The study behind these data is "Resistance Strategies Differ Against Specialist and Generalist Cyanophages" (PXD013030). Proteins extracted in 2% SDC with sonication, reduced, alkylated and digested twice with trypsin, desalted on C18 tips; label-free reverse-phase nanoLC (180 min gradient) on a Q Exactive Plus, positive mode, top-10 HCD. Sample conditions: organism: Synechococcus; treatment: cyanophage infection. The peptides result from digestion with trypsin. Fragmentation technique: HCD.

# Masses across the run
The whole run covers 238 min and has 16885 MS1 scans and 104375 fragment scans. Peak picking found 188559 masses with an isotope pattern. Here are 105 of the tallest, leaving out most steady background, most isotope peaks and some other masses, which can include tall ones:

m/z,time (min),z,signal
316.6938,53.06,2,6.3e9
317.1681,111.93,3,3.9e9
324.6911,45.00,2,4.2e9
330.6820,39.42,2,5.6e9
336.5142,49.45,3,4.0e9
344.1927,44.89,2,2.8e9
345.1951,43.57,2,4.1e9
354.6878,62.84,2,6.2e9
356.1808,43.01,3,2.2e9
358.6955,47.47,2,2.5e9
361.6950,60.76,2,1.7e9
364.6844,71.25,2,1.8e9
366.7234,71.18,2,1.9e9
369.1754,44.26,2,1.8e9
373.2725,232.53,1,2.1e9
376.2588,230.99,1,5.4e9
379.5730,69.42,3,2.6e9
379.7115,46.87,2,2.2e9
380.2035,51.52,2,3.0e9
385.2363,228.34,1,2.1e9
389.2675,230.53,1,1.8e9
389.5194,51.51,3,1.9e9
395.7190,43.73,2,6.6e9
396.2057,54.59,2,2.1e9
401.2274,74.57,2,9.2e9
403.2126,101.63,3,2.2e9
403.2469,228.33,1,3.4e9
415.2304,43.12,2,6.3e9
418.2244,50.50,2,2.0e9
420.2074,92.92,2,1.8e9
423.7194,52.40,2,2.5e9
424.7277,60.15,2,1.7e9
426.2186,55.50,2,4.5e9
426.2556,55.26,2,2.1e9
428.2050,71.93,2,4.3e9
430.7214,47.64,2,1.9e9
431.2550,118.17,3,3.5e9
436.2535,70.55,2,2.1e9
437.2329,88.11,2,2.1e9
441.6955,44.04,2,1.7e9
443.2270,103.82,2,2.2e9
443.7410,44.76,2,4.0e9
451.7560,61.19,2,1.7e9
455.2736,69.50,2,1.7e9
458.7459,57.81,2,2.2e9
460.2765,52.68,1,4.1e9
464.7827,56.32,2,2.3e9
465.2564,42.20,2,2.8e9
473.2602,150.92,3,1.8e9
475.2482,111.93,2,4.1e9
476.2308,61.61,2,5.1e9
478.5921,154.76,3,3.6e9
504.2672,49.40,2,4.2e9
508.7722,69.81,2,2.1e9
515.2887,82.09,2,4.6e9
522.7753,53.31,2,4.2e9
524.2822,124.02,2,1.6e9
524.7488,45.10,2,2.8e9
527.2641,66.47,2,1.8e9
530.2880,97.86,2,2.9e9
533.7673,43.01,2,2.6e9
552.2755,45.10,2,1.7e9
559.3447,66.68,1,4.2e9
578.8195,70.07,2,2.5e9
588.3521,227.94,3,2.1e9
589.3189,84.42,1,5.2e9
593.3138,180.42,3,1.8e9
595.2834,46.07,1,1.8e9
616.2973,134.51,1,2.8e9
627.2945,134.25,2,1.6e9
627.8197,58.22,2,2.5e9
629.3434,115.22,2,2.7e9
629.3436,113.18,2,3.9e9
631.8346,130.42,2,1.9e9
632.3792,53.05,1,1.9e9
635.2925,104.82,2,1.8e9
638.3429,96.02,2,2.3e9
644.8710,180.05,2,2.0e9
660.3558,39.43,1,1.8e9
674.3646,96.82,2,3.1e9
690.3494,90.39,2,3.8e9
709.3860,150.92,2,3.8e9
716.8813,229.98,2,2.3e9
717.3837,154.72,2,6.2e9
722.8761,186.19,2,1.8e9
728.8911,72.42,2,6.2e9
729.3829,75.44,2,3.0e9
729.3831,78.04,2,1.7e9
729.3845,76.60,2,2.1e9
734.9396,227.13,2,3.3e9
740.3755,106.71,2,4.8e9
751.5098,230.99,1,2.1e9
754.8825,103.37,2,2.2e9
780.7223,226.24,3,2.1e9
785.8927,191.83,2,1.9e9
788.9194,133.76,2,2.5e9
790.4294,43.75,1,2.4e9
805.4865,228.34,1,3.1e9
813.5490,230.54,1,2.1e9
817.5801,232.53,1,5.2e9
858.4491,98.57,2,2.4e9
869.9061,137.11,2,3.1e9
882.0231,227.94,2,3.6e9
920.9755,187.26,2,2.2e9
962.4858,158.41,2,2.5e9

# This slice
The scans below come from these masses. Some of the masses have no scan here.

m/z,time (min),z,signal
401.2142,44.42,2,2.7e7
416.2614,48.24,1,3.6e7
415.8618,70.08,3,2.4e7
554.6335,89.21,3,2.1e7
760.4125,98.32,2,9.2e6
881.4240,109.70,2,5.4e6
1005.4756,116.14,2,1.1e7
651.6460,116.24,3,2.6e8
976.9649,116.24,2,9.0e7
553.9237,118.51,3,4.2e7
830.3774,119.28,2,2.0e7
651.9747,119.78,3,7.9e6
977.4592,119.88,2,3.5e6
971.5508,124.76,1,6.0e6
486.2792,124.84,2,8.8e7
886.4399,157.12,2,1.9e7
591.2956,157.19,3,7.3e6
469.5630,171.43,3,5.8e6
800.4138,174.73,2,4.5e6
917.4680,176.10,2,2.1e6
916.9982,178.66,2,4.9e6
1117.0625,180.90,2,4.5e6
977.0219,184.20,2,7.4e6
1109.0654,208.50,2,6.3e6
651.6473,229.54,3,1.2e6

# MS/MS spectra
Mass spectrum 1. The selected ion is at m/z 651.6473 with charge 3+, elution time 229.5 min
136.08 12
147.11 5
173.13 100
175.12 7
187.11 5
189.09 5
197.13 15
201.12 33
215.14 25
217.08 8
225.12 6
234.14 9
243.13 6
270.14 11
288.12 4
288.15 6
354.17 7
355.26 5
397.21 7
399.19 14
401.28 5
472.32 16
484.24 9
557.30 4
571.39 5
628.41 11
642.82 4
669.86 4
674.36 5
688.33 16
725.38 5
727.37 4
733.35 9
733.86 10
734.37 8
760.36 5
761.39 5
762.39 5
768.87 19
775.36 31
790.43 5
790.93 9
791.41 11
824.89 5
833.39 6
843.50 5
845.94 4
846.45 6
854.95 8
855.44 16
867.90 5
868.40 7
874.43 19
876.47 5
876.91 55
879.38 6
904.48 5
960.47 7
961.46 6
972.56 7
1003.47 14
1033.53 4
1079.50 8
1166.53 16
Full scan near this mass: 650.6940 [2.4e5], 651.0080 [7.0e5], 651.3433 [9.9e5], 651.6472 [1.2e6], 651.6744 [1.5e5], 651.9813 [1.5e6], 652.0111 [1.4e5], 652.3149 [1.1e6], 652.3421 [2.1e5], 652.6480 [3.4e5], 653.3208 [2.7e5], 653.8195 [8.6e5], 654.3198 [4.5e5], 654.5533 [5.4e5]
Leading candidate: SLSEAGNKYEVSGFSYSK, 0.99
Ions assigned:
136.08 12 immonium Y
147.11 5 y1+
173.13 100 a2+
175.12 7 unknown
187.11 5 internal-VS
189.09 5 internal-SE-CO
197.13 15 unknown
201.12 33 b2+
215.14 25 unknown
217.08 8 internal-SE
225.12 6 unknown
234.14 9 y2+
243.13 6 unknown
270.14 11 b3-H2O+
288.12 4 internal-SEA
288.15 6 b3+
354.17 7 unknown
355.26 5 unknown
397.21 7 y3+
399.19 14 b4-H2O+
401.28 5 unknown
472.32 16 unknown
484.24 9 y4+
557.30 4 unknown
571.39 5 unknown
628.41 11 unknown
642.82 4 unknown
669.86 4 unknown
674.36 5 unknown
688.33 16 y6+
725.38 5 unknown
727.37 4 unknown
733.35 9 y13++
733.86 10 y13++ 13C
734.37 8 unknown
760.36 5 y14-NH3++
761.39 5 unknown
762.39 5 unknown
768.87 19 y14++
775.36 31 y7+
790.43 5 unknown
790.93 9 unknown
791.41 11 unknown
824.89 5 unknown
833.39 6 y15++
843.50 5 unknown
845.94 4 unknown
846.45 6 unknown
854.95 8 unknown
855.44 16 unknown
867.90 5 y16-H2O++
868.40 7 y16-NH3++
874.43 19 y8+
876.47 5 unknown
876.91 55 y16++
879.38 6 unknown
904.48 5 unknown
960.47 7 unknown
961.46 6 unknown
972.56 7 unknown
1003.47 14 y9+
1033.53 4 unknown
1079.50 8 b10+
1166.53 16 y10+
Likely co-fragmented peptide: EIELEDHIENTGVALIR (3+, m/z 651.01): y1+ 175.12, b2+ 243.13, y3+ 401.28, y4+ 472.32, y5+ 571.39, y6+ 628.41, y8+ 843.50

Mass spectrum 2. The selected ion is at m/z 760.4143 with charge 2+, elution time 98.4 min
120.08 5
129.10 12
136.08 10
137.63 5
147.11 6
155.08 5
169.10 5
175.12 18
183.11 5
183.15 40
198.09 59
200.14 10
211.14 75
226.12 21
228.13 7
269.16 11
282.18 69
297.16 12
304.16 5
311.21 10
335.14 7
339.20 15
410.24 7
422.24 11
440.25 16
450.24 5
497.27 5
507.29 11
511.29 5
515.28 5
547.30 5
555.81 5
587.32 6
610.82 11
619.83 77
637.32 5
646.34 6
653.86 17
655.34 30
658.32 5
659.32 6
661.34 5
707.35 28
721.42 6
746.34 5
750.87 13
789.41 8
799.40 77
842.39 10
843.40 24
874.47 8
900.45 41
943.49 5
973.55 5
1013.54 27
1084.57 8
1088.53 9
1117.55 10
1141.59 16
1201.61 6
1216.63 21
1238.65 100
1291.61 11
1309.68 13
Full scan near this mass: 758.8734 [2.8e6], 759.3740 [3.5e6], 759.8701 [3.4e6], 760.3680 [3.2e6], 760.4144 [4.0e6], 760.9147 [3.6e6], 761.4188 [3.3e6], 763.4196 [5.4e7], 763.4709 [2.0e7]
Leading candidate: PLAPGALTPAQQAER, 0.99
Ions assigned:
120.08 5 unknown
129.10 12 unknown
136.08 10 unknown
137.63 5 unknown
147.11 6 unknown
155.08 5 internal-PG
169.10 5 internal-AP
175.12 18 y1+
183.11 5 unknown
183.15 40 a2+
198.09 59 unknown
200.14 10 unknown
211.14 75 b2+
226.12 21 internal-APG
228.13 7 unknown
269.16 11 unknown
282.18 69 b3+
297.16 12 internal-PAQ
304.16 5 y2+
311.21 10 unknown
335.14 7 unknown
339.20 15 internal-LAPG
410.24 7 unknown
422.24 11 unknown
440.25 16 internal-PGALT
450.24 5 unknown
497.27 5 unknown
507.29 11 b6+
511.29 5 unknown
515.28 5 unknown
547.30 5 unknown
555.81 5 unknown
587.32 6 unknown
610.82 11 y12-H2O++
619.83 77 y12++
637.32 5 unknown
646.34 6 y13-H2O++
653.86 17 unknown
655.34 30 y13++
658.32 5 unknown
659.32 6 unknown
661.34 5 unknown
707.35 28 unknown
721.42 6 b8+
746.34 5 unknown
750.87 13 unknown
789.41 8 unknown
799.40 77 y7+
842.39 10 unknown
843.40 24 unknown
874.47 8 unknown
900.45 41 y8+
943.49 5 unknown
973.55 5 unknown
1013.54 27 y9+
1084.57 8 y10+
1088.53 9 unknown
1117.55 10 unknown
1141.59 16 y11+
1201.61 6 unknown
1216.63 21 unknown
1238.65 100 y12+
1291.61 11 unknown
1309.68 13 y13+

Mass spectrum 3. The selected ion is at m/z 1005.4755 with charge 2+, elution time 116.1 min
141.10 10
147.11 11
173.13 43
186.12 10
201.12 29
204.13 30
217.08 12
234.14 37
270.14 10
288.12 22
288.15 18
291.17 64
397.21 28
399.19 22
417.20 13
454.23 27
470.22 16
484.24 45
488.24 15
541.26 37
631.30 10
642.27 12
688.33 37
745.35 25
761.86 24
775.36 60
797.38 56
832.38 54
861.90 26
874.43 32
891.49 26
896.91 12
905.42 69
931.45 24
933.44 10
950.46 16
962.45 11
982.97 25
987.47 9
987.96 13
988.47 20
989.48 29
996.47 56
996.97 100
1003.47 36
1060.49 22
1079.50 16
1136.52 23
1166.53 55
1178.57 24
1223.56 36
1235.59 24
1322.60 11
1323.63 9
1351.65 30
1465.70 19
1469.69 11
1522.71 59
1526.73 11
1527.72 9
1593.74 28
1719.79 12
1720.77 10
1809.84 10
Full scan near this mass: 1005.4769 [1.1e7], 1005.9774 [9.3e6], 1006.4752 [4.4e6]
Leading candidate: not identified

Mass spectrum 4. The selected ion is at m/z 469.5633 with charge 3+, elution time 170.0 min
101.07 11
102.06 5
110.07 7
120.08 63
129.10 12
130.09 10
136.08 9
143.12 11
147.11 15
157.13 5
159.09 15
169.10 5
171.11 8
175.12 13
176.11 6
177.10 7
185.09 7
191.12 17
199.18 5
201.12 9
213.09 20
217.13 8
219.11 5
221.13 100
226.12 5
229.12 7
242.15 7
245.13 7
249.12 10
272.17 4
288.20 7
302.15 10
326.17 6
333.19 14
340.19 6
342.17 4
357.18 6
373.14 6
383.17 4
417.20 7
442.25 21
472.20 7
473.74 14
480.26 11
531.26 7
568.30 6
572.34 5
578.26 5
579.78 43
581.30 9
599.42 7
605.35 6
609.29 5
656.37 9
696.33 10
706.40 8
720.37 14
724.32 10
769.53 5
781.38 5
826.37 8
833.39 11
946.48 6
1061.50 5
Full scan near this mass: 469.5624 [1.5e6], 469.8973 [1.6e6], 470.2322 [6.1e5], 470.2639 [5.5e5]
Leading candidate: TFPDLHDTFWK, 0.99
Ions assigned:
101.07 11 unknown
102.06 5 unknown
110.07 7 immonium H
120.08 63 immonium F
129.10 12 y1-H2O+
130.09 10 y1-NH3+
136.08 9 unknown
143.12 11 unknown
147.11 15 y1+
157.13 5 unknown
159.09 15 immonium W
169.10 5 unknown
171.11 8 unknown
175.12 13 unknown
176.11 6 unknown
177.10 7 unknown
185.09 7 internal-PD-CO
191.12 17 unknown
199.18 5 unknown
201.12 9 internal-DL-CO
213.09 20 internal-PD
217.13 8 internal-FP-CO
219.11 5 unknown
221.13 100 a2+
226.12 5 unknown
229.12 7 internal-DL
242.15 7 unknown
245.13 7 internal-FP
249.12 10 b2+
272.17 4 unknown
288.20 7 unknown
302.15 10 unknown
326.17 6 internal-PDL
333.19 14 y2+
340.19 6 unknown
342.17 4 unknown
357.18 6 unknown
373.14 6 unknown
383.17 4 unknown
417.20 7 y6++
442.25 21 unknown
472.20 7 unknown
473.74 14 y7++
480.26 11 y3+
531.26 7 y8++
568.30 6 unknown
572.34 5 unknown
578.26 5 internal-PDLHD
579.78 43 y9++
581.30 9 y4+
599.42 7 unknown
605.35 6 unknown
609.29 5 unknown
656.37 9 unknown
696.33 10 y5+
706.40 8 unknown
720.37 14 unknown
724.32 10 unknown
769.53 5 unknown
781.38 5 unknown
826.37 8 b7+
833.39 11 y6+
946.48 6 y7+
1061.50 5 y8+

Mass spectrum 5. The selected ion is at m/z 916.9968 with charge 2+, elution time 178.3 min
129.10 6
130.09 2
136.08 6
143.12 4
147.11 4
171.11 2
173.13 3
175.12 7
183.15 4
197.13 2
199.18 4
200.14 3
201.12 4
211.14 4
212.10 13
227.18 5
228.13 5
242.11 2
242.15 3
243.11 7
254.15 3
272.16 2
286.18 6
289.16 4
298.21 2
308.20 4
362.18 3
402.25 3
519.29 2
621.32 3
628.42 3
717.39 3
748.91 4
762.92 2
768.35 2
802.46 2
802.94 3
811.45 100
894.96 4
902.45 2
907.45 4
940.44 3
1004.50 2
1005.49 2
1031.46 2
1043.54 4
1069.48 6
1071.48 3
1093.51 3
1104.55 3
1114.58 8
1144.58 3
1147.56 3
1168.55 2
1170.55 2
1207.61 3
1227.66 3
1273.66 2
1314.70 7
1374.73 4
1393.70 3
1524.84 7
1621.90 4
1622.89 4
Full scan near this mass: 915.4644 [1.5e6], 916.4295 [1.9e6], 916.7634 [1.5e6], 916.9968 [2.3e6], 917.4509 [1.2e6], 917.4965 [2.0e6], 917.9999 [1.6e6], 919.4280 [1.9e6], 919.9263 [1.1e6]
Leading candidate: PNPPISLAQGDDLIIGGR, 0.99
Ions assigned:
129.10 6 unknown
130.09 2 unknown
136.08 6 unknown
143.12 4 internal-IG-CO
147.11 4 unknown
171.11 2 internal-IG
173.13 3 internal-IS-CO
175.12 7 y1+
183.15 4 internal-PI-CO
197.13 2 unknown
199.18 4 internal-LI-CO
200.14 3 unknown
201.12 4 internal-IS
211.14 4 internal-PI
212.10 13 b2+
227.18 5 internal-LI
228.13 5 internal-IGG
242.11 2 unknown
242.15 3 unknown
243.11 7 unknown
254.15 3 internal-SLA-H2O
272.16 2 internal-SLA
286.18 6 unknown
289.16 4 y3+
298.21 2 unknown
308.20 4 internal-PPI
362.18 3 unknown
402.25 3 y4+
519.29 2 b5+
621.32 3 unknown
628.42 3 y6+
717.39 3 unknown
748.91 4 unknown
762.92 2 y15++
768.35 2 unknown
802.46 2 unknown
802.94 3 y16-NH3++
811.45 100 y16++
894.96 4 unknown
902.45 2 unknown
907.45 4 unknown
940.44 3 unknown
1004.50 2 unknown
1005.49 2 unknown
1031.46 2 unknown
1043.54 4 y10+
1069.48 6 unknown
1071.48 3 unknown
1093.51 3 unknown
1104.55 3 unknown
1114.58 8 y11+
1144.58 3 unknown
1147.56 3 unknown
1168.55 2 unknown
1170.55 2 unknown
1207.61 3 unknown
1227.66 3 y12+
1273.66 2 unknown
1314.70 7 y13+
1374.73 4 unknown
1393.70 3 unknown
1524.84 7 y15+
1621.90 4 y16+
1622.89 4 y16+ 13C

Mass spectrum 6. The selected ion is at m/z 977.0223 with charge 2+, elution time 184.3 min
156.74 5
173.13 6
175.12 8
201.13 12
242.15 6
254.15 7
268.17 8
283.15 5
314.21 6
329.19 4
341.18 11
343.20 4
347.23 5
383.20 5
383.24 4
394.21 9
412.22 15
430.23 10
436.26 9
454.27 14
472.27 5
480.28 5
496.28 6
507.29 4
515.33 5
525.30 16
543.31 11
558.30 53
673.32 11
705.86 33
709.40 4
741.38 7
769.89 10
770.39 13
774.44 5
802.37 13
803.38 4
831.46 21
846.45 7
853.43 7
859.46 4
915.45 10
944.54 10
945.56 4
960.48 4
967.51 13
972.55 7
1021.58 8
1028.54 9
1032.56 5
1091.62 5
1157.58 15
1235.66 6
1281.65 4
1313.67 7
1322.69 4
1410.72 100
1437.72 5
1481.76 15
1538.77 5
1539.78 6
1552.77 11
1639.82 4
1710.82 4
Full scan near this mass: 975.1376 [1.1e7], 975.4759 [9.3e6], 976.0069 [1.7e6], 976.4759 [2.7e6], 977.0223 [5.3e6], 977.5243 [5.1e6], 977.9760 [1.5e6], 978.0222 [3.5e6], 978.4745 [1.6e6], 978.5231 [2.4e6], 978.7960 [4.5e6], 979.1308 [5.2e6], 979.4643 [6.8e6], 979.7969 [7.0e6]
Leading candidate: SLLSAAPGVELIEDPATNR, 0.99
Ions assigned:
156.74 5 unknown
173.13 6 unknown
175.12 8 unknown
201.13 12 unknown
242.15 6 unknown
254.15 7 unknown
268.17 8 unknown
283.15 5 unknown
314.21 6 unknown
329.19 4 unknown
341.18 11 unknown
343.20 4 internal-LSAA
347.23 5 unknown
383.20 5 unknown
383.24 4 unknown
394.21 9 unknown
412.22 15 unknown
430.23 10 unknown
436.26 9 unknown
454.27 14 b5-H2O+
472.27 5 b5+
480.28 5 unknown
496.28 6 internal-PGVEL
507.29 4 unknown
515.33 5 unknown
525.30 16 b6-H2O+
543.31 11 b6+
558.30 53 y5+
673.32 11 y6+
705.86 33 y13++
709.40 4 unknown
741.38 7 y14++
769.89 10 unknown
770.39 13 unknown
774.44 5 unknown
802.37 13 y7+
803.38 4 unknown
831.46 21 unknown
846.45 7 unknown
853.43 7 unknown
859.46 4 unknown
915.45 10 y8+
944.54 10 unknown
945.56 4 unknown
960.48 4 unknown
967.51 13 unknown
972.55 7 unknown
1021.58 8 unknown
1028.54 9 y9+
1032.56 5 unknown
1091.62 5 unknown
1157.58 15 y10+
1235.66 6 unknown
1281.65 4 unknown
1313.67 7 y12+
1322.69 4 unknown
1410.72 100 y13+
1437.72 5 unknown
1481.76 15 y14+
1538.77 5 unknown
1539.78 6 unknown
1552.77 11 unknown
1639.82 4 y16+
1710.82 4 unknown

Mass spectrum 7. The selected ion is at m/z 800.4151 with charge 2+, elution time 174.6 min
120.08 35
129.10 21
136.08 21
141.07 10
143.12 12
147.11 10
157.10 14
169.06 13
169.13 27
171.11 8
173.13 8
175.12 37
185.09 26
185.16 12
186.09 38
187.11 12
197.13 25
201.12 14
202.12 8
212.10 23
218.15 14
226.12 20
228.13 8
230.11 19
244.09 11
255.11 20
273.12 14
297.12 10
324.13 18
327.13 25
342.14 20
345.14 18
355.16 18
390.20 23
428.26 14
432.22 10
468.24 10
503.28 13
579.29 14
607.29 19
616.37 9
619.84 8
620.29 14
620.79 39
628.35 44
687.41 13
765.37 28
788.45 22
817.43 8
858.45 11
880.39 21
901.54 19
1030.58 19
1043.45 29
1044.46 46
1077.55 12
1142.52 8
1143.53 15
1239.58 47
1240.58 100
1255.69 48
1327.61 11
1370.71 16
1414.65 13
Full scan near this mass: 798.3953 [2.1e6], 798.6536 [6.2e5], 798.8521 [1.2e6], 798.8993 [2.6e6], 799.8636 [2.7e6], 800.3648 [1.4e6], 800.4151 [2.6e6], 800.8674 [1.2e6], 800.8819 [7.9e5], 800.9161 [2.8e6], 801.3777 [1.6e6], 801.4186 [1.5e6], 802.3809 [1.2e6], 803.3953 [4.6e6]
Leading candidate: (cam)-ATDPQELTALIGDAK, 0.65
Ions assigned:
120.08 35 unknown
129.10 21 y1-H2O+
136.08 21 unknown
141.07 10 unknown
143.12 12 unknown
147.11 10 y1+
157.10 14 unknown
169.06 13 unknown
169.13 27 unknown
171.11 8 unknown
173.13 8 unknown
175.12 37 unknown
185.09 26 unknown
185.16 12 unknown
186.09 38 unknown
187.11 12 unknown
197.13 25 unknown
201.12 14 y2-NH3+
202.12 8 a2+
212.10 23 b2-H2O+
218.15 14 y2+
226.12 20 unknown
228.13 8 unknown
230.11 19 b2+
244.09 11 internal-GDA
255.11 20 unknown
273.12 14 unknown
297.12 10 unknown
324.13 18 unknown
327.13 25 b3-H2O+
342.14 20 unknown
345.14 18 b3+
355.16 18 internal-PQE
390.20 23 y4+
428.26 14 unknown
432.22 10 unknown
468.24 10 internal-PQEL
503.28 13 y5+
579.29 14 unknown
607.29 19 unknown
616.37 9 y6+
619.84 8 unknown
620.29 14 unknown
620.79 39 unknown
628.35 44 y12++
687.41 13 y7+
765.37 28 unknown
788.45 22 y8+
817.43 8 unknown
858.45 11 unknown
880.39 21 unknown
901.54 19 y9+
1030.58 19 y10+
1043.45 29 unknown
1044.46 46 unknown
1077.55 12 unknown
1142.52 8 unknown
1143.53 15 unknown
1239.58 47 unknown
1240.58 100 unknown
1255.69 48 y12+
1327.61 11 unknown
1370.71 16 y13+
1414.65 13 unknown

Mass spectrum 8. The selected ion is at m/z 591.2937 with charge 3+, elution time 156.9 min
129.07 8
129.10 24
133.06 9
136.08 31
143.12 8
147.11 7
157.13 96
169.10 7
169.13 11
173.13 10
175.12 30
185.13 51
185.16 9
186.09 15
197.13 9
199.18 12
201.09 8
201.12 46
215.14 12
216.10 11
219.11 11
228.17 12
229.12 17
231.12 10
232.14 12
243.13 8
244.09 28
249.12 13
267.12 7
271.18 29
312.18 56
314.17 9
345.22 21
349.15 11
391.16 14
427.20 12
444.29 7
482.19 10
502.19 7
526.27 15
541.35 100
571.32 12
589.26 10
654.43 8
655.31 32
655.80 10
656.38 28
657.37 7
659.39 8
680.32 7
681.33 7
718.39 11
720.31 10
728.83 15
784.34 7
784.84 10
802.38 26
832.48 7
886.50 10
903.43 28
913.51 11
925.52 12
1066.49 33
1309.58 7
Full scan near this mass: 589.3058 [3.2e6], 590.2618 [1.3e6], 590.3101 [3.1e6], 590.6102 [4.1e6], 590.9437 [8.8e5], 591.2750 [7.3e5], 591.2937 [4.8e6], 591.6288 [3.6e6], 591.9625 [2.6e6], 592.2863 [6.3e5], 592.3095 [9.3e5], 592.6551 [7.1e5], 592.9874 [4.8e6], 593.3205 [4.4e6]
Leading candidate: DLTEEAEAGSLDPVIGR, 0.99
Ions assigned:
129.07 8 unknown
129.10 24 unknown
133.06 9 unknown
136.08 31 unknown
143.12 8 unknown
147.11 7 unknown
157.13 96 unknown
169.10 7 unknown
169.13 11 unknown
173.13 10 unknown
175.12 30 y1+
185.13 51 unknown
185.16 9 unknown
186.09 15 unknown
197.13 9 unknown
199.18 12 unknown
201.09 8 unknown
201.12 46 a2+
215.14 12 unknown
216.10 11 internal-AGS
219.11 11 unknown
228.17 12 unknown
229.12 17 b2+
231.12 10 unknown
232.14 12 y2+
243.13 8 unknown
244.09 28 unknown
249.12 13 unknown
267.12 7 unknown
271.18 29 y5++
312.18 56 unknown
314.17 9 unknown
345.22 21 y3+
349.15 11 unknown
391.16 14 unknown
427.20 12 unknown
444.29 7 y4+
482.19 10 unknown
502.19 7 unknown
526.27 15 unknown
541.35 100 y5+
571.32 12 unknown
589.26 10 unknown
654.43 8 unknown
655.31 32 unknown
655.80 10 unknown
656.38 28 unknown
657.37 7 unknown
659.39 8 unknown
680.32 7 unknown
681.33 7 unknown
718.39 11 unknown
720.31 10 unknown
728.83 15 unknown
784.34 7 unknown
784.84 10 unknown
802.38 26 unknown
832.48 7 unknown
886.50 10 unknown
903.43 28 unknown
913.51 11 y9+
925.52 12 unknown
1066.49 33 unknown
1309.58 7 unknown

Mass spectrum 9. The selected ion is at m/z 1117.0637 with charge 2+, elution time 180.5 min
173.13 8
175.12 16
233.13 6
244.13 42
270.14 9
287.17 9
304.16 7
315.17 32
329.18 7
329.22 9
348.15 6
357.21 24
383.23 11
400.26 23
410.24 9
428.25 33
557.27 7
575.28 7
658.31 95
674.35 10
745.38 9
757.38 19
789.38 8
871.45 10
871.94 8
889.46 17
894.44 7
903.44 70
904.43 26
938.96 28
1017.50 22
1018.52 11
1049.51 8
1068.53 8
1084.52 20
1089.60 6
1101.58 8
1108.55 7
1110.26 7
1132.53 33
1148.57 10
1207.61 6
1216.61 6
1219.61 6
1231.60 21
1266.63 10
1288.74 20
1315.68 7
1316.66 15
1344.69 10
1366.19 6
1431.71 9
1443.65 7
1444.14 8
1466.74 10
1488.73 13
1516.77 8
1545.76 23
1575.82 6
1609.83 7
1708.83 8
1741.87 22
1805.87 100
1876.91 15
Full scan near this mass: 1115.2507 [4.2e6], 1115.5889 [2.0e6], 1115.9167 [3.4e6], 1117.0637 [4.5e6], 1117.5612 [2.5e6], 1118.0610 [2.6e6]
Leading candidate: SGVIAPYGGSLVDLM(ox)VPQEER, 0.99
Ions assigned:
173.13 8 unknown
175.12 16 y1+
233.13 6 unknown
244.13 42 b3+
270.14 9 unknown
287.17 9 unknown
304.16 7 y2+
315.17 32 internal-GGSL
329.18 7 unknown
329.22 9 a4+
348.15 6 unknown
357.21 24 b4+
383.23 11 unknown
400.26 23 a5+
410.24 9 b5-H2O+
428.25 33 b5+
557.27 7 unknown
575.28 7 internal-PYGGSL
658.31 95 y5+
674.35 10 unknown
745.38 9 b8+
757.38 19 y6+
789.38 8 unknown
871.45 10 unknown
871.94 8 unknown
889.46 17 unknown
894.44 7 y16-H2O++
903.44 70 y16++
904.43 26 unknown
938.96 28 y17++
1017.50 22 y8+
1018.52 11 unknown
1049.51 8 unknown
1068.53 8 y9-CH4SO+
1084.52 20 unknown
1089.60 6 unknown
1101.58 8 b12+
1108.55 7 precursor-NH3++
1110.26 7 unknown
1132.53 33 y9+
1148.57 10 unknown
1207.61 6 unknown
1216.61 6 b13+
1219.61 6 unknown
1231.60 21 y10+
1266.63 10 unknown
1288.74 20 unknown
1315.68 7 unknown
1316.66 15 unknown
1344.69 10 y11+
1366.19 6 unknown
1431.71 9 y12+
1443.65 7 unknown
1444.14 8 unknown
1466.74 10 unknown
1488.73 13 y13+
1516.77 8 unknown
1545.76 23 y14+
1575.82 6 b16+
1609.83 7 unknown
1708.83 8 y15+
1741.87 22 y16-CH4SO+
1805.87 100 y16+
1876.91 15 y17+

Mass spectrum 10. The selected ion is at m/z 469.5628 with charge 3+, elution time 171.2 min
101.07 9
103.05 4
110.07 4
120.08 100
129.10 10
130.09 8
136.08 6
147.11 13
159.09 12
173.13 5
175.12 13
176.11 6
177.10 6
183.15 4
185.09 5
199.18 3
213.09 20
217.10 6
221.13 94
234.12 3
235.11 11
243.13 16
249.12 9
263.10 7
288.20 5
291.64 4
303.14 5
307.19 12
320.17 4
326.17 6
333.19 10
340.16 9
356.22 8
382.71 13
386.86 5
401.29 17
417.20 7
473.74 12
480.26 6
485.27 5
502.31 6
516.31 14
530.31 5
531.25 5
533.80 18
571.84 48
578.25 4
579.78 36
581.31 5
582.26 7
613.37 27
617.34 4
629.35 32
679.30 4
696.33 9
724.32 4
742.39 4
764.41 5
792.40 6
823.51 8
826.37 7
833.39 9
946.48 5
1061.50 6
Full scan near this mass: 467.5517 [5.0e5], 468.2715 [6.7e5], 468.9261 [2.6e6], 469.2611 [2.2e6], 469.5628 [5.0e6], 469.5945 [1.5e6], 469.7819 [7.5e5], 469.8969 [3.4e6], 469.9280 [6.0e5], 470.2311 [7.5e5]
The same precursor as scan 4. The peaks in common include that scan's y4+, y5+, y6+, y6++, y7+, y7++, y8+ and y9++.
Leading candidate: TFPDLHDTFWK, 0.99
Ions assigned:
101.07 9 unknown
103.05 4 unknown
110.07 4 immonium H
120.08 100 immonium F
129.10 10 y1-H2O+
130.09 8 y1-NH3+
136.08 6 unknown
147.11 13 y1+
159.09 12 immonium W
173.13 5 unknown
175.12 13 unknown
176.11 6 unknown
177.10 6 unknown
183.15 4 unknown
185.09 5 internal-PD-CO
199.18 3 unknown
213.09 20 internal-PD
217.10 6 unknown
221.13 94 a2+
234.12 3 unknown
235.11 11 unknown
243.13 16 unknown
249.12 9 b2+
263.10 7 unknown
288.20 5 unknown
291.64 4 unknown
303.14 5 unknown
307.19 12 unknown
320.17 4 unknown
326.17 6 internal-PDL
333.19 10 y2+
340.16 9 y5-NH3++
356.22 8 unknown
382.71 13 unknown
386.86 5 y9+++
401.29 17 unknown
417.20 7 y6++
473.74 12 y7++
480.26 6 y3+
485.27 5 unknown
502.31 6 unknown
516.31 14 unknown
530.31 5 unknown
531.25 5 unknown
533.80 18 unknown
571.84 48 unknown
578.25 4 internal-PDLHD
579.78 36 y9++
581.31 5 y4+
582.26 7 unknown
613.37 27 unknown
617.34 4 unknown
629.35 32 unknown
679.30 4 y5-NH3+
696.33 9 y5+
724.32 4 unknown
742.39 4 unknown
764.41 5 unknown
792.40 6 unknown
823.51 8 unknown
826.37 7 b7+
833.39 9 y6+
946.48 5 y7+
1061.50 6 y8+

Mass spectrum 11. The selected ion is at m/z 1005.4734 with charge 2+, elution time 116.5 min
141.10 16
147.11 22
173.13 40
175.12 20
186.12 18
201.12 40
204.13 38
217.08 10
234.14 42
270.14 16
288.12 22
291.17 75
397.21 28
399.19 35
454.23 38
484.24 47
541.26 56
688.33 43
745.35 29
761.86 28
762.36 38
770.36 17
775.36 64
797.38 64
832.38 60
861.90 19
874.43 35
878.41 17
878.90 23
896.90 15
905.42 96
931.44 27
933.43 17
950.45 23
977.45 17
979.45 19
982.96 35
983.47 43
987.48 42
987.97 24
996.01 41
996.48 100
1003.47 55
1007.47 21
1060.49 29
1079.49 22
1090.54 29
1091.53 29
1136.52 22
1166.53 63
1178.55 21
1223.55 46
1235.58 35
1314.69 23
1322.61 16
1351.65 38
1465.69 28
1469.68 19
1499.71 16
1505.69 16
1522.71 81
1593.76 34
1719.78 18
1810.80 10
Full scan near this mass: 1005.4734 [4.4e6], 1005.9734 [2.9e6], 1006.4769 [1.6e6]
Leading candidate: no confident match

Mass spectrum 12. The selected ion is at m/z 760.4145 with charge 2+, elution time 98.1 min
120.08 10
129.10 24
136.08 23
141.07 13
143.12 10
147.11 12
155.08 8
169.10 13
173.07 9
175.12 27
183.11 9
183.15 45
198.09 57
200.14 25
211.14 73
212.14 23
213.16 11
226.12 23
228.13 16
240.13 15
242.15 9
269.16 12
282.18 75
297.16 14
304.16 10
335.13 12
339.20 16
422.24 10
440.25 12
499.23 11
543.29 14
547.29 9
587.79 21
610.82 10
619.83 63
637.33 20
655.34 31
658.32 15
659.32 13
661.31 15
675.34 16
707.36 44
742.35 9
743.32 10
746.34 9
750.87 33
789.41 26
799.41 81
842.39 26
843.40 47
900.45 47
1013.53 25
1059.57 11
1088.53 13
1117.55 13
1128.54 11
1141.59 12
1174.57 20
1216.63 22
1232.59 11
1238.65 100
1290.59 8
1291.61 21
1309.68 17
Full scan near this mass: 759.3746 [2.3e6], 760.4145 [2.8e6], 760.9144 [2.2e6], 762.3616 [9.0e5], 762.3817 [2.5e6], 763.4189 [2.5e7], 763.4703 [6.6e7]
The same precursor as scan 2 and at about the same time. Shared peaks include scan 2's y7+, y8+, y9+, y11+, y12+, y12++, y13+ and y13++.
Leading candidate: PLAPGALTPAQQAER, 0.99
Ions assigned:
120.08 10 unknown
129.10 24 unknown
136.08 23 unknown
141.07 13 unknown
143.12 10 unknown
147.11 12 unknown
155.08 8 internal-PG
169.10 13 internal-AP
173.07 9 unknown
175.12 27 y1+
183.11 9 unknown
183.15 45 a2+
198.09 57 unknown
200.14 25 unknown
211.14 73 b2+
212.14 23 unknown
213.16 11 unknown
226.12 23 internal-APG
228.13 16 unknown
240.13 15 unknown
242.15 9 internal-GAL
269.16 12 unknown
282.18 75 b3+
297.16 14 internal-PAQ
304.16 10 y2+
335.13 12 unknown
339.20 16 internal-LAPG
422.24 10 unknown
440.25 12 internal-PGALT
499.23 11 unknown
543.29 14 unknown
547.29 9 unknown
587.79 21 unknown
610.82 10 y12-H2O++
619.83 63 y12++
637.33 20 unknown
655.34 31 y13++
658.32 15 unknown
659.32 13 unknown
661.31 15 unknown
675.34 16 unknown
707.36 44 unknown
742.35 9 unknown
743.32 10 unknown
746.34 9 unknown
750.87 33 unknown
789.41 26 unknown
799.41 81 y7+
842.39 26 unknown
843.40 47 unknown
900.45 47 y8+
1013.53 25 y9+
1059.57 11 unknown
1088.53 13 unknown
1117.55 13 unknown
1128.54 11 unknown
1141.59 12 y11+
1174.57 20 unknown
1216.63 22 unknown
1232.59 11 unknown
1238.65 100 y12+
1290.59 8 unknown
1291.61 21 unknown
1309.68 17 y13+

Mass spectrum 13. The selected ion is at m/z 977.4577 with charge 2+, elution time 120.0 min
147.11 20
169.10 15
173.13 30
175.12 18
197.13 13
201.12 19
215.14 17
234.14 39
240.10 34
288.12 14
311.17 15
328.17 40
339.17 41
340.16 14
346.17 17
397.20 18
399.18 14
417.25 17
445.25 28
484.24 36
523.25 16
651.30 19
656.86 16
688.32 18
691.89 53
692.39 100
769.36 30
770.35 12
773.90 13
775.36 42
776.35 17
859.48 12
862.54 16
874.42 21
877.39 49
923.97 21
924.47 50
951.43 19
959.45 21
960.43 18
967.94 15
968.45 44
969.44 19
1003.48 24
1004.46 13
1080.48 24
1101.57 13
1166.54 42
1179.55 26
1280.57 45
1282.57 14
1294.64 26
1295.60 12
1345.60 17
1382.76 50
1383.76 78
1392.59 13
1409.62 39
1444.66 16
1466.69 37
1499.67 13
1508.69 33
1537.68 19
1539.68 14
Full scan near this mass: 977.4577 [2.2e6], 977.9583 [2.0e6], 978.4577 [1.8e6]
Against scan 1, this peptide measures about 0.98 Da heavier. Recurring here: scan 1's y2+, y3+, y4+, y6+, y7+, y8+, y9+ and y10+. Shifted by that mass, divided by the ion's charge: scan 1's b10+ to 1080.48, y14++ to 769.36, y16++ to 877.39.
Leading candidate: SLSEAGN(deam)KYEVSGFSYSK, 0.95
Ions assigned:
147.11 20 y1+
169.10 15 unknown
173.13 30 a2+
175.12 18 unknown
197.13 13 unknown
201.12 19 b2+
215.14 17 unknown
234.14 39 y2+
240.10 34 unknown
288.12 14 internal-SEA
311.17 15 unknown
328.17 40 unknown
339.17 41 unknown
340.16 14 unknown
346.17 17 unknown
397.20 18 y3+
399.18 14 b4-H2O+
417.25 17 unknown
445.25 28 unknown
484.24 36 y4+
523.25 16 unknown
651.30 19 unknown
656.86 16 unknown
688.32 18 y6+
691.89 53 unknown
692.39 100 unknown
769.36 30 y14++
770.35 12 b15-H2O++
773.90 13 unknown
775.36 42 y7+
776.35 17 unknown
859.48 12 unknown
862.54 16 unknown
874.42 21 y8+
877.39 49 y16++
923.97 21 unknown
924.47 50 unknown
951.43 19 b9+
959.45 21 unknown
960.43 18 unknown
967.94 15 unknown
968.45 44 precursor-H2O++
969.44 19 unknown
1003.48 24 y9+
1004.46 13 unknown
1080.48 24 b10+
1101.57 13 unknown
1166.54 42 y10+
1179.55 26 b11+
1280.57 45 unknown
1282.57 14 unknown
1294.64 26 y11+
1295.60 12 unknown
1345.60 17 unknown
1382.76 50 unknown
1383.76 78 unknown
1392.59 13 unknown
1409.62 39 unknown
1444.66 16 unknown
1466.69 37 y13+
1499.67 13 unknown
1508.69 33 unknown
1537.68 19 unknown
1539.68 14 b15-H2O+

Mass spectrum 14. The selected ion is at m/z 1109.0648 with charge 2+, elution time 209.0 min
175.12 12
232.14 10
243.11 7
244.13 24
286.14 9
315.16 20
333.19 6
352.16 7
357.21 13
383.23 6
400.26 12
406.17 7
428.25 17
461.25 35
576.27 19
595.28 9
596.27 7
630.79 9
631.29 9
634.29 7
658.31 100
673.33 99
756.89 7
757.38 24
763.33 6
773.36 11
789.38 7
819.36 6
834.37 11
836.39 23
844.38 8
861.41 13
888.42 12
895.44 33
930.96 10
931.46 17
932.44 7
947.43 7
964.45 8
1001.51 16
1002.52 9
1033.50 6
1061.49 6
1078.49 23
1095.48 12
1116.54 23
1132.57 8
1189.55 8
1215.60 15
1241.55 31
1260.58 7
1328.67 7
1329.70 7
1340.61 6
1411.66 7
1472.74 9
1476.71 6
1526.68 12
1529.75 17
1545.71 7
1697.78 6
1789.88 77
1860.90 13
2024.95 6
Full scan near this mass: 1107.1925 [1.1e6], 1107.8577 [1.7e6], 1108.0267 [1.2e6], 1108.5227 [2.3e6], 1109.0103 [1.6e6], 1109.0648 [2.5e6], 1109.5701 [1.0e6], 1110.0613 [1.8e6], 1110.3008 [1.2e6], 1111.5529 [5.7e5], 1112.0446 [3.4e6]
Compared with scan 9, this peptide measures about 16.00 Da lighter. Shared peaks include that scan's b3+, b4+, b5+, y1+, y5+ and y6+. Moved by the same mass: that scan's y8+ to 1001.51, y9+ to 1116.54, y10+ to 1215.60, y11+ to 1328.67, y13+ to 1472.74.
Leading candidate: SGVIAPYGGSLVDLMVPQEER, 0.99
Ions assigned:
175.12 12 y1+
232.14 10 unknown
243.11 7 unknown
244.13 24 b3+
286.14 9 unknown
315.16 20 internal-GGSL
333.19 6 unknown
352.16 7 unknown
357.21 13 b4+
383.23 6 unknown
400.26 12 a5+
406.17 7 unknown
428.25 17 b5+
461.25 35 unknown
576.27 19 unknown
595.28 9 unknown
596.27 7 unknown
630.79 9 unknown
631.29 9 unknown
634.29 7 unknown
658.31 100 y5+
673.33 99 unknown
756.89 7 unknown
757.38 24 y6+
763.33 6 unknown
773.36 11 unknown
789.38 7 unknown
819.36 6 unknown
834.37 11 unknown
836.39 23 unknown
844.38 8 unknown
861.41 13 unknown
888.42 12 y7+
895.44 33 y16++
930.96 10 y17++
931.46 17 y17++ 13C
932.44 7 unknown
947.43 7 unknown
964.45 8 unknown
1001.51 16 y8+
1002.52 9 b11+
1033.50 6 unknown
1061.49 6 unknown
1078.49 23 unknown
1095.48 12 unknown
1116.54 23 y9+
1132.57 8 unknown
1189.55 8 unknown
1215.60 15 y10+
1241.55 31 unknown
1260.58 7 unknown
1328.67 7 y11+
1329.70 7 b14+
1340.61 6 unknown
1411.66 7 unknown
1472.74 9 y13+
1476.71 6 unknown
1526.68 12 unknown
1529.75 17 y14+
1545.71 7 unknown
1697.78 6 unknown
1789.88 77 y16+
1860.90 13 y17+
2024.95 6 unknown

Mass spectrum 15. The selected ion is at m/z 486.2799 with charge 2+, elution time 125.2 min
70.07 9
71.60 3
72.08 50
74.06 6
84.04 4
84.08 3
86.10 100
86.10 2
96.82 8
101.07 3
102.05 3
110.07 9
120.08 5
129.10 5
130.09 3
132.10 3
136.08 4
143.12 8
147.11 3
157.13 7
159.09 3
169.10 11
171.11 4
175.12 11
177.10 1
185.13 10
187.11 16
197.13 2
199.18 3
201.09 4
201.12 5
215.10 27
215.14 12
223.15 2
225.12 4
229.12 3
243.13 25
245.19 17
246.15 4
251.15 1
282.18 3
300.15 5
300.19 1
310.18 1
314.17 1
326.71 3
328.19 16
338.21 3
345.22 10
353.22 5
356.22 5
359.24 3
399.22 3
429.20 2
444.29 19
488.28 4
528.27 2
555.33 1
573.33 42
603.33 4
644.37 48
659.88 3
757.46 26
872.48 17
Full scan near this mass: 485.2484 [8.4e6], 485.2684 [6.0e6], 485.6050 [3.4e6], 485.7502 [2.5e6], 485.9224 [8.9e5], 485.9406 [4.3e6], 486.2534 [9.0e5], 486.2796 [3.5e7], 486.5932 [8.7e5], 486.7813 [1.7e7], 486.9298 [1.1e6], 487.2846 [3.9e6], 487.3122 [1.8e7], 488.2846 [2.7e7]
Leading candidate: VDLAEVVAR, 0.99
Ions assigned:
70.07 9 unknown
71.60 3 unknown
72.08 50 immonium V
74.06 6 unknown
84.04 4 immonium E-H2O
84.08 3 unknown
86.10 100 immonium L/I
86.10 2 unknown
96.82 8 unknown
101.07 3 unknown
102.05 3 immonium E
110.07 9 unknown
120.08 5 unknown
129.10 5 unknown
130.09 3 unknown
132.10 3 unknown
136.08 4 unknown
143.12 8 internal-VA-CO
147.11 3 unknown
157.13 7 internal-LA-CO
159.09 3 unknown
169.10 11 unknown
171.11 4 internal-VA
175.12 11 y1+
177.10 1 unknown
185.13 10 internal-LA
187.11 16 a2+
197.13 2 unknown
199.18 3 unknown
201.09 4 internal-AE
201.12 5 internal-DL-CO
215.10 27 b2+
215.14 12 unknown
223.15 2 unknown
225.12 4 unknown
229.12 3 internal-DL
243.13 25 unknown
245.19 17 unknown
246.15 4 y2+
251.15 1 unknown
282.18 3 unknown
300.15 5 internal-DLA
300.19 1 a3+
310.18 1 b3-H2O+
314.17 1 internal-LAE
326.71 3 unknown
328.19 16 b3+
338.21 3 unknown
345.22 10 y3+
353.22 5 unknown
356.22 5 unknown
359.24 3 unknown
399.22 3 b4+
429.20 2 internal-DLAE
444.29 19 y4+
488.28 4 unknown
528.27 2 b5+
555.33 1 unknown
573.33 42 y5+
603.33 4 unknown
644.37 48 y6+
659.88 3 unknown
757.46 26 y7+
872.48 17 y8+

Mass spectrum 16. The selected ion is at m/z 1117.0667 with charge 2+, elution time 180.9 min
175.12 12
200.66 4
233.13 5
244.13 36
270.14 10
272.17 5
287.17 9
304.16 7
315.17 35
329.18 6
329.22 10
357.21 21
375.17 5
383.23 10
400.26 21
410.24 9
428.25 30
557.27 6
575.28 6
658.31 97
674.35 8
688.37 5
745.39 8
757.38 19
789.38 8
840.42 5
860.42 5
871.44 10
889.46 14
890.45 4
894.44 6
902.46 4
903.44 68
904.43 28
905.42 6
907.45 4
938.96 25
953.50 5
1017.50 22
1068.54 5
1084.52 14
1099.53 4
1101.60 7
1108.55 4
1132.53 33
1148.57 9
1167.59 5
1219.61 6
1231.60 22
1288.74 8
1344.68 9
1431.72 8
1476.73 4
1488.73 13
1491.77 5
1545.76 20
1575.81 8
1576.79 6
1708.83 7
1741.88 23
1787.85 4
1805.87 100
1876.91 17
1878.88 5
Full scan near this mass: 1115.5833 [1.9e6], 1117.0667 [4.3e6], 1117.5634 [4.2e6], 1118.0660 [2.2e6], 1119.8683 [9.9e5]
The same precursor as scan 9 and at about the same time. The peaks in common include that scan's y12+, y13+, y14+, y15+, y16+, y16++, y17+ and y17++.
Leading candidate: SGVIAPYGGSLVDLM(ox)VPQEER, 0.99
Ions assigned:
175.12 12 y1+
200.66 4 unknown
233.13 5 unknown
244.13 36 b3+
270.14 10 unknown
272.17 5 unknown
287.17 9 unknown
304.16 7 y2+
315.17 35 internal-GGSL
329.18 6 unknown
329.22 10 a4+
357.21 21 b4+
375.17 5 internal-PYGG
383.23 10 unknown
400.26 21 a5+
410.24 9 b5-H2O+
428.25 30 b5+
557.27 6 unknown
575.28 6 internal-PYGGSL
658.31 97 y5+
674.35 8 unknown
688.37 5 b7+
745.39 8 b8+
757.38 19 y6+
789.38 8 unknown
840.42 5 y7-CH4SO+
860.42 5 unknown
871.44 10 y16-CH4SO++
889.46 14 unknown
890.45 4 unknown
894.44 6 y16-H2O++
902.46 4 unknown
903.44 68 y16++
904.43 28 unknown
905.42 6 unknown
907.45 4 unknown
938.96 25 y17++
953.50 5 unknown
1017.50 22 y8+
1068.54 5 unknown
1084.52 14 unknown
1099.53 4 unknown
1101.60 7 b12+
1108.55 4 precursor-NH3++
1132.53 33 y9+
1148.57 9 unknown
1167.59 5 y10-CH4SO+
1219.61 6 unknown
1231.60 22 y10+
1288.74 8 unknown
1344.68 9 y11+
1431.72 8 y12+
1476.73 4 b15+
1488.73 13 y13+
1491.77 5 unknown
1545.76 20 y14+
1575.81 8 b16+
1576.79 6 unknown
1708.83 7 y15+
1741.88 23 y16-CH4SO+
1787.85 4 y16-H2O+
1805.87 100 y16+
1876.91 17 y17+
1878.88 5 unknown

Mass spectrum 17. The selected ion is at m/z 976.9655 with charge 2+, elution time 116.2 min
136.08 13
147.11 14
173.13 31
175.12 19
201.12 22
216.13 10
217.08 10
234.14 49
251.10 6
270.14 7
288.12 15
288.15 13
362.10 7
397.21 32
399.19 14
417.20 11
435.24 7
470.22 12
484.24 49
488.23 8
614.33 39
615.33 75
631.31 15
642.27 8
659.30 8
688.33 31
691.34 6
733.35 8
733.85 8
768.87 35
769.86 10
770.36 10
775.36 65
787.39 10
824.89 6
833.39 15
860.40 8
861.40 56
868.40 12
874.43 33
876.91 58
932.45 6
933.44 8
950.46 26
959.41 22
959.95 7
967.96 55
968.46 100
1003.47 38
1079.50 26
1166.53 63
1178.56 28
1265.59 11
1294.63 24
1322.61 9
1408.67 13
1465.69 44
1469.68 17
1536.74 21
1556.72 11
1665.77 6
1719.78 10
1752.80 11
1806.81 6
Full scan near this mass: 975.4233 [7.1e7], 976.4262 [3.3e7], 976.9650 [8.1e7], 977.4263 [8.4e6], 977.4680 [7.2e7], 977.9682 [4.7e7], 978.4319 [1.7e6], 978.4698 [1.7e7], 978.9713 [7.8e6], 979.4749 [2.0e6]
The same neutral mass as scan 1, in a different charge state, but 113 min earlier. Recurring here: that scan's y7+, y8+, y9+, y10+, y13++, y14++, y15++ and y16++.
Leading candidate: SLSEAGNKYEVSGFSYSK, 0.99
Ions assigned:
136.08 13 immonium Y
147.11 14 y1+
173.13 31 a2+
175.12 19 unknown
201.12 22 b2+
216.13 10 y2-H2O+
217.08 10 internal-SE
234.14 49 y2+
251.10 6 internal-SY
270.14 7 b3-H2O+
288.12 15 internal-SEA
288.15 13 b3+
362.10 7 unknown
397.21 32 y3+
399.19 14 b4-H2O+
417.20 11 b4+
435.24 7 unknown
470.22 12 b5-H2O+
484.24 49 y4+
488.23 8 b5+
614.33 39 unknown
615.33 75 unknown
631.31 15 y5+
642.27 8 b7-NH3+
659.30 8 b7+
688.33 31 y6+
691.34 6 unknown
733.35 8 y13++
733.85 8 y13++ 13C
768.87 35 y14++
769.86 10 b15-H2O++
770.36 10 b8-NH3+
775.36 65 y7+
787.39 10 b8+
824.89 6 unknown
833.39 15 y15++
860.40 8 b16++
861.40 56 unknown
868.40 12 unknown
874.43 33 y8+
876.91 58 y16++
932.45 6 b9-H2O+
933.44 8 y17++
950.46 26 b9+
959.41 22 unknown
959.95 7 unknown
967.96 55 precursor-H2O++
968.46 100 precursor-NH3++
1003.47 38 y9+
1079.50 26 b10+
1166.53 63 y10+
1178.56 28 b11+
1265.59 11 b12+
1294.63 24 y11+
1322.61 9 b13+
1408.67 13 y12+
1465.69 44 y13+
1469.68 17 b14+
1536.74 21 y14+
1556.72 11 b15+
1665.77 6 y15+
1719.78 10 b16+
1752.80 11 y16+
1806.81 6 b17+

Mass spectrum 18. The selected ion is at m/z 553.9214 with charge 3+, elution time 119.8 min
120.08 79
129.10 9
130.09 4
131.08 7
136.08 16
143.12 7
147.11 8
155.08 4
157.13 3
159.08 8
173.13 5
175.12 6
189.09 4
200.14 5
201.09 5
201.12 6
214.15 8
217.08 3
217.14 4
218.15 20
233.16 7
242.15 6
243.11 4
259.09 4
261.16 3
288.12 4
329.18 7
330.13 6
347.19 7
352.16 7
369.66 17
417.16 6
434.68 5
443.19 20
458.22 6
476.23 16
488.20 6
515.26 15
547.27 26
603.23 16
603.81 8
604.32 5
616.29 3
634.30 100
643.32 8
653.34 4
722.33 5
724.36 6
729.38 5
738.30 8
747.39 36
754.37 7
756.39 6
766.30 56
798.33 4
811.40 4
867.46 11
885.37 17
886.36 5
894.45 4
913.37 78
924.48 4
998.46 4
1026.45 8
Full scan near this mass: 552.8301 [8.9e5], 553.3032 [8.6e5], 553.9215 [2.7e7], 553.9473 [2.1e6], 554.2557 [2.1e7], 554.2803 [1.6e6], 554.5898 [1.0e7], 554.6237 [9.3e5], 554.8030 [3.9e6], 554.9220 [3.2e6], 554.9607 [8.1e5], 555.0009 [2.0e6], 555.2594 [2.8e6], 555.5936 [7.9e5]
Leading candidate: DTDRDYFLSAEEAK, 0.99
Ions assigned:
120.08 79 immonium F
129.10 9 y1-H2O+
130.09 4 y1-NH3+
131.08 7 internal-SA-CO
136.08 16 immonium Y
143.12 7 unknown
147.11 8 y1+
155.08 4 unknown
157.13 3 unknown
159.08 8 internal-SA
173.13 5 unknown
175.12 6 unknown
189.09 4 a2+
200.14 5 y2-H2O+
201.09 5 internal-AE
201.12 6 y2-NH3+
214.15 8 unknown
217.08 3 b2+
217.14 4 unknown
218.15 20 y2+
233.16 7 internal-FL-CO
242.15 6 unknown
243.11 4 unknown
259.09 4 internal-EE
261.16 3 internal-FL
288.12 4 internal-SAE
329.18 7 y3-H2O+
330.13 6 internal-AEE
347.19 7 y3+
352.16 7 unknown
369.66 17 unknown
417.16 6 internal-SAEE
434.68 5 unknown
443.19 20 unknown
458.22 6 y4-H2O+
476.23 16 y4+
488.20 6 unknown
515.26 15 unknown
547.27 26 y5+
603.23 16 b5+
603.81 8 unknown
604.32 5 unknown
616.29 3 y6-H2O+
634.30 100 y6+
643.32 8 unknown
653.34 4 unknown
722.33 5 unknown
724.36 6 unknown
729.38 5 y7-H2O+
738.30 8 a6+
747.39 36 y7+
754.37 7 unknown
756.39 6 unknown
766.30 56 b6+
798.33 4 unknown
811.40 4 unknown
867.46 11 unknown
885.37 17 a7+
886.36 5 unknown
894.45 4 y8+
913.37 78 b7+
924.48 4 unknown
998.46 4 a8+
1026.45 8 b8+

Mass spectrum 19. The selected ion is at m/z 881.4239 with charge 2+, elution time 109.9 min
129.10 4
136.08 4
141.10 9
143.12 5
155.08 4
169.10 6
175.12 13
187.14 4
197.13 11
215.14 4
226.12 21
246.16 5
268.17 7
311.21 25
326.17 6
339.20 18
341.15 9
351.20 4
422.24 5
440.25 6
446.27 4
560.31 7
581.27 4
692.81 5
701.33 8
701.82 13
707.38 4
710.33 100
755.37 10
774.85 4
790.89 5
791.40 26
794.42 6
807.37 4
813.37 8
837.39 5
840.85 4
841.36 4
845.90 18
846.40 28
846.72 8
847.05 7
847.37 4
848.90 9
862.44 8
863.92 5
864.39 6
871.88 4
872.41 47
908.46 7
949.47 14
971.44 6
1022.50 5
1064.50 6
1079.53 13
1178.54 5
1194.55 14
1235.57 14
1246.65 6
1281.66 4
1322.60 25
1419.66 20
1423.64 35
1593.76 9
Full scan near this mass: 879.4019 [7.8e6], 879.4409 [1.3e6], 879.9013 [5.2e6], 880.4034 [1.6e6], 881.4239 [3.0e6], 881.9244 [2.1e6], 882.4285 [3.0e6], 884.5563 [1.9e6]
Leading candidate: APGITSGNDSAPLRGDAY, 0.99
Ions assigned:
129.10 4 unknown
136.08 4 immonium Y
141.10 9 a2+
143.12 5 unknown
155.08 4 internal-PG
169.10 6 b2+
175.12 13 unknown
187.14 4 internal-IT-CO
197.13 11 internal-IT-H2O
215.14 4 internal-IT
226.12 21 b3+
246.16 5 unknown
268.17 7 internal-PGI
311.21 25 a4+
326.17 6 unknown
339.20 18 b4+
341.15 9 unknown
351.20 4 unknown
422.24 5 b5-H2O+
440.25 6 b5+
446.27 4 unknown
560.31 7 unknown
581.27 4 y5+
692.81 5 unknown
701.33 8 unknown
701.82 13 unknown
707.38 4 unknown
710.33 100 unknown
755.37 10 b16++
774.85 4 unknown
790.89 5 b17++
791.40 26 y7+
794.42 6 unknown
807.37 4 unknown
813.37 8 b9+
837.39 5 y17-NH3++
840.85 4 unknown
841.36 4 unknown
845.90 18 y17++
846.40 28 y17++ 13C
846.72 8 unknown
847.05 7 unknown
847.37 4 unknown
848.90 9 unknown
862.44 8 y8+
863.92 5 unknown
864.39 6 unknown
871.88 4 unknown
872.41 47 precursor-H2O++
908.46 7 unknown
949.47 14 y9+
971.44 6 b11+
1022.50 5 unknown
1064.50 6 y10+
1079.53 13 unknown
1178.54 5 y11+
1194.55 14 unknown
1235.57 14 y12+
1246.65 6 unknown
1281.66 4 unknown
1322.60 25 y13+
1419.66 20 unknown
1423.64 35 y14+
1593.76 9 y16+

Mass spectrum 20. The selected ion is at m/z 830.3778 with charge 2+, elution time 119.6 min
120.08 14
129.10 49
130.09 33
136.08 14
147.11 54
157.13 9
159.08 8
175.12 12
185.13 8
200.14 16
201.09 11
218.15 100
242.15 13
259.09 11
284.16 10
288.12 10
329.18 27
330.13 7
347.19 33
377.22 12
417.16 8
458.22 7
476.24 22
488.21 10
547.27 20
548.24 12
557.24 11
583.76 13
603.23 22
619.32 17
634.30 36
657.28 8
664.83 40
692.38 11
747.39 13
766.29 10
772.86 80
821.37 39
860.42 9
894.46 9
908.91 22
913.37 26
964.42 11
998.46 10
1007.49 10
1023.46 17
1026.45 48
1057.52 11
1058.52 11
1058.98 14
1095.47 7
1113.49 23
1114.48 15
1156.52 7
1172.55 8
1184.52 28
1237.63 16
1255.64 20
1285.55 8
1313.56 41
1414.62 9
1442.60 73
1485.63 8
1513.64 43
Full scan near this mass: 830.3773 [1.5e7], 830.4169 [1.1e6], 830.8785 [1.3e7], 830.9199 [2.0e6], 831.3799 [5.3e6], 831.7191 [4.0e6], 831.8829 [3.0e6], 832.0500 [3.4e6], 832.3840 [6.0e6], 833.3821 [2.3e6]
Same neutral mass as scan 18, at another charge and at about the same time. The peaks in common include that scan's y1+, y2+, y3+, y4+, y5+, y6+, y7+ and y8+.
Leading candidate: DTDRDYFLSAEEAK, 0.99
Ions assigned:
120.08 14 immonium F
129.10 49 y1-H2O+
130.09 33 y1-NH3+
136.08 14 immonium Y
147.11 54 y1+
157.13 9 unknown
159.08 8 internal-SA
175.12 12 unknown
185.13 8 unknown
200.14 16 y2-H2O+
201.09 11 internal-AE
218.15 100 y2+
242.15 13 unknown
259.09 11 internal-EE
284.16 10 unknown
288.12 10 internal-SAE
329.18 27 y3-H2O+
330.13 7 internal-AEE
347.19 33 y3+
377.22 12 unknown
417.16 8 internal-SAEE
458.22 7 y4-H2O+
476.24 22 y4+
488.21 10 b4+
547.27 20 y5+
548.24 12 b9-H2O++
557.24 11 b9++
583.76 13 b10-H2O++
603.23 22 b5+
619.32 17 unknown
634.30 36 y6+
657.28 8 b11++
664.83 40 y11++
692.38 11 unknown
747.39 13 y7+
766.29 10 b6+
772.86 80 y13++
821.37 39 precursor-H2O++
860.42 9 unknown
894.46 9 y8+
908.91 22 unknown
913.37 26 b7+
964.42 11 unknown
998.46 10 a8+
1007.49 10 unknown
1023.46 17 unknown
1026.45 48 b8+
1057.52 11 y9+
1058.52 11 y9+ 13C
1058.98 14 unknown
1095.47 7 b9-H2O+
1113.49 23 b9+
1114.48 15 unknown
1156.52 7 a10+
1172.55 8 y10+
1184.52 28 b10+
1237.63 16 unknown
1255.64 20 unknown
1285.55 8 unknown
1313.56 41 b11+
1414.62 9 unknown
1442.60 73 b12+
1485.63 8 unknown
1513.64 43 b13+

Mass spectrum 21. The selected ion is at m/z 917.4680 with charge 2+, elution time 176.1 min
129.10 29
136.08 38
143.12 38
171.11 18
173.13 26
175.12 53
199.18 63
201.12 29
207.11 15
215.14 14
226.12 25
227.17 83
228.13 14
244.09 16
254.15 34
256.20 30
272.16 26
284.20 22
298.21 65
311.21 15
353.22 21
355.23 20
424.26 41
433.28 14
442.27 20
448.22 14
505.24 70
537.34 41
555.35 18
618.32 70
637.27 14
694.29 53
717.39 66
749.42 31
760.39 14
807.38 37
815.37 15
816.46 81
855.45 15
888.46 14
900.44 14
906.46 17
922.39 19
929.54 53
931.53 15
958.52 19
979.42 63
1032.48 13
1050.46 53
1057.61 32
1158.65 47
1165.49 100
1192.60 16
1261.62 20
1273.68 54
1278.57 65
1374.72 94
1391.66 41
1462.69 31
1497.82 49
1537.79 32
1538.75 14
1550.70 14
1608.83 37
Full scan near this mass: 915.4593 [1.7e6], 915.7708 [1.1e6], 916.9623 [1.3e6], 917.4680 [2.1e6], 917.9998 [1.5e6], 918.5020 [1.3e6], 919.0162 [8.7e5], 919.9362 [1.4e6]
Leading candidate: GLTVALLDAGDIGGGTSC(cam)R via the M+1 peak, 0.99
Ions assigned:
129.10 29 unknown
136.08 38 unknown
143.12 38 a2+
171.11 18 b2+
173.13 26 unknown
175.12 53 y1+
199.18 63 unknown
201.12 29 unknown
207.11 15 unknown
215.14 14 unknown
226.12 25 unknown
227.17 83 unknown
228.13 14 internal-IGG
244.09 16 internal-DAG
254.15 34 b3-H2O+
256.20 30 unknown
272.16 26 b3+
284.20 22 internal-VAL
298.21 65 internal-ALL
311.21 15 unknown
353.22 21 b4-H2O+
355.23 20 unknown
424.26 41 b5-H2O+
433.28 14 unknown
442.27 20 unknown
448.22 14 unknown
505.24 70 unknown
537.34 41 b6-H2O+
555.35 18 b6+
618.32 70 unknown
637.27 14 y6+
694.29 53 y7+
717.39 66 unknown
749.42 31 unknown
760.39 14 unknown
807.38 37 y8+
815.37 15 unknown
816.46 81 unknown
855.45 15 unknown
888.46 14 y18++
900.44 14 unknown
906.46 17 unknown
922.39 19 unknown
929.54 53 unknown
931.53 15 unknown
958.52 19 unknown
979.42 63 y10+
1032.48 13 unknown
1050.46 53 y11+
1057.61 32 unknown
1158.65 47 unknown
1165.49 100 y12+
1192.60 16 unknown
1261.62 20 unknown
1273.68 54 unknown
1278.57 65 y13+
1374.72 94 unknown
1391.66 41 y14+
1462.69 31 y15+
1497.82 49 unknown
1537.79 32 unknown
1538.75 14 unknown
1550.70 14 unknown
1608.83 37 unknown

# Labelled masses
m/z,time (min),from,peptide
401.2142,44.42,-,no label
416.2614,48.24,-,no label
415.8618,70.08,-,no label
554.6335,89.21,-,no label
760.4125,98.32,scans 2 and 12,PLAPGALTPAQQAER
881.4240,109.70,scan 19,APGITSGNDSAPLRGDAY
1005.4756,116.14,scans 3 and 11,no label
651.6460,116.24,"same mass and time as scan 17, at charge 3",SLSEAGNKYEVSGFSYSK
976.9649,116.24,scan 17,SLSEAGNKYEVSGFSYSK
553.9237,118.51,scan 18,DTDRDYFLSAEEAK
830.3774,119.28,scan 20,DTDRDYFLSAEEAK
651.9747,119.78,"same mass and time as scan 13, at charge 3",SLSEAGN(deam)KYEVSGFSYSK
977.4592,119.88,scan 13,SLSEAGN(deam)KYEVSGFSYSK
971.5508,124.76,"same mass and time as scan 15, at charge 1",VDLAEVVAR
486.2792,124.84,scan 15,VDLAEVVAR
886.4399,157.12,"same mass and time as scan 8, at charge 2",DLTEEAEAGSLDPVIGR
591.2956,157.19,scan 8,DLTEEAEAGSLDPVIGR
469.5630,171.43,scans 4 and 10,TFPDLHDTFWK
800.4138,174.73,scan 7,(cam)-ATDPQELTALIGDAK (uncertain)
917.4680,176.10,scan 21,GLTVALLDAGDIGGGTSC(cam)R via the M+1 peak
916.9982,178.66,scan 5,PNPPISLAQGDDLIIGGR
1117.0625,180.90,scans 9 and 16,SGVIAPYGGSLVDLM(ox)VPQEER
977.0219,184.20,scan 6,SLLSAAPGVELIEDPATNR
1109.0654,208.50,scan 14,SGVIAPYGGSLVDLMVPQEER
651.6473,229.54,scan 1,SLSEAGNKYEVSGFSYSK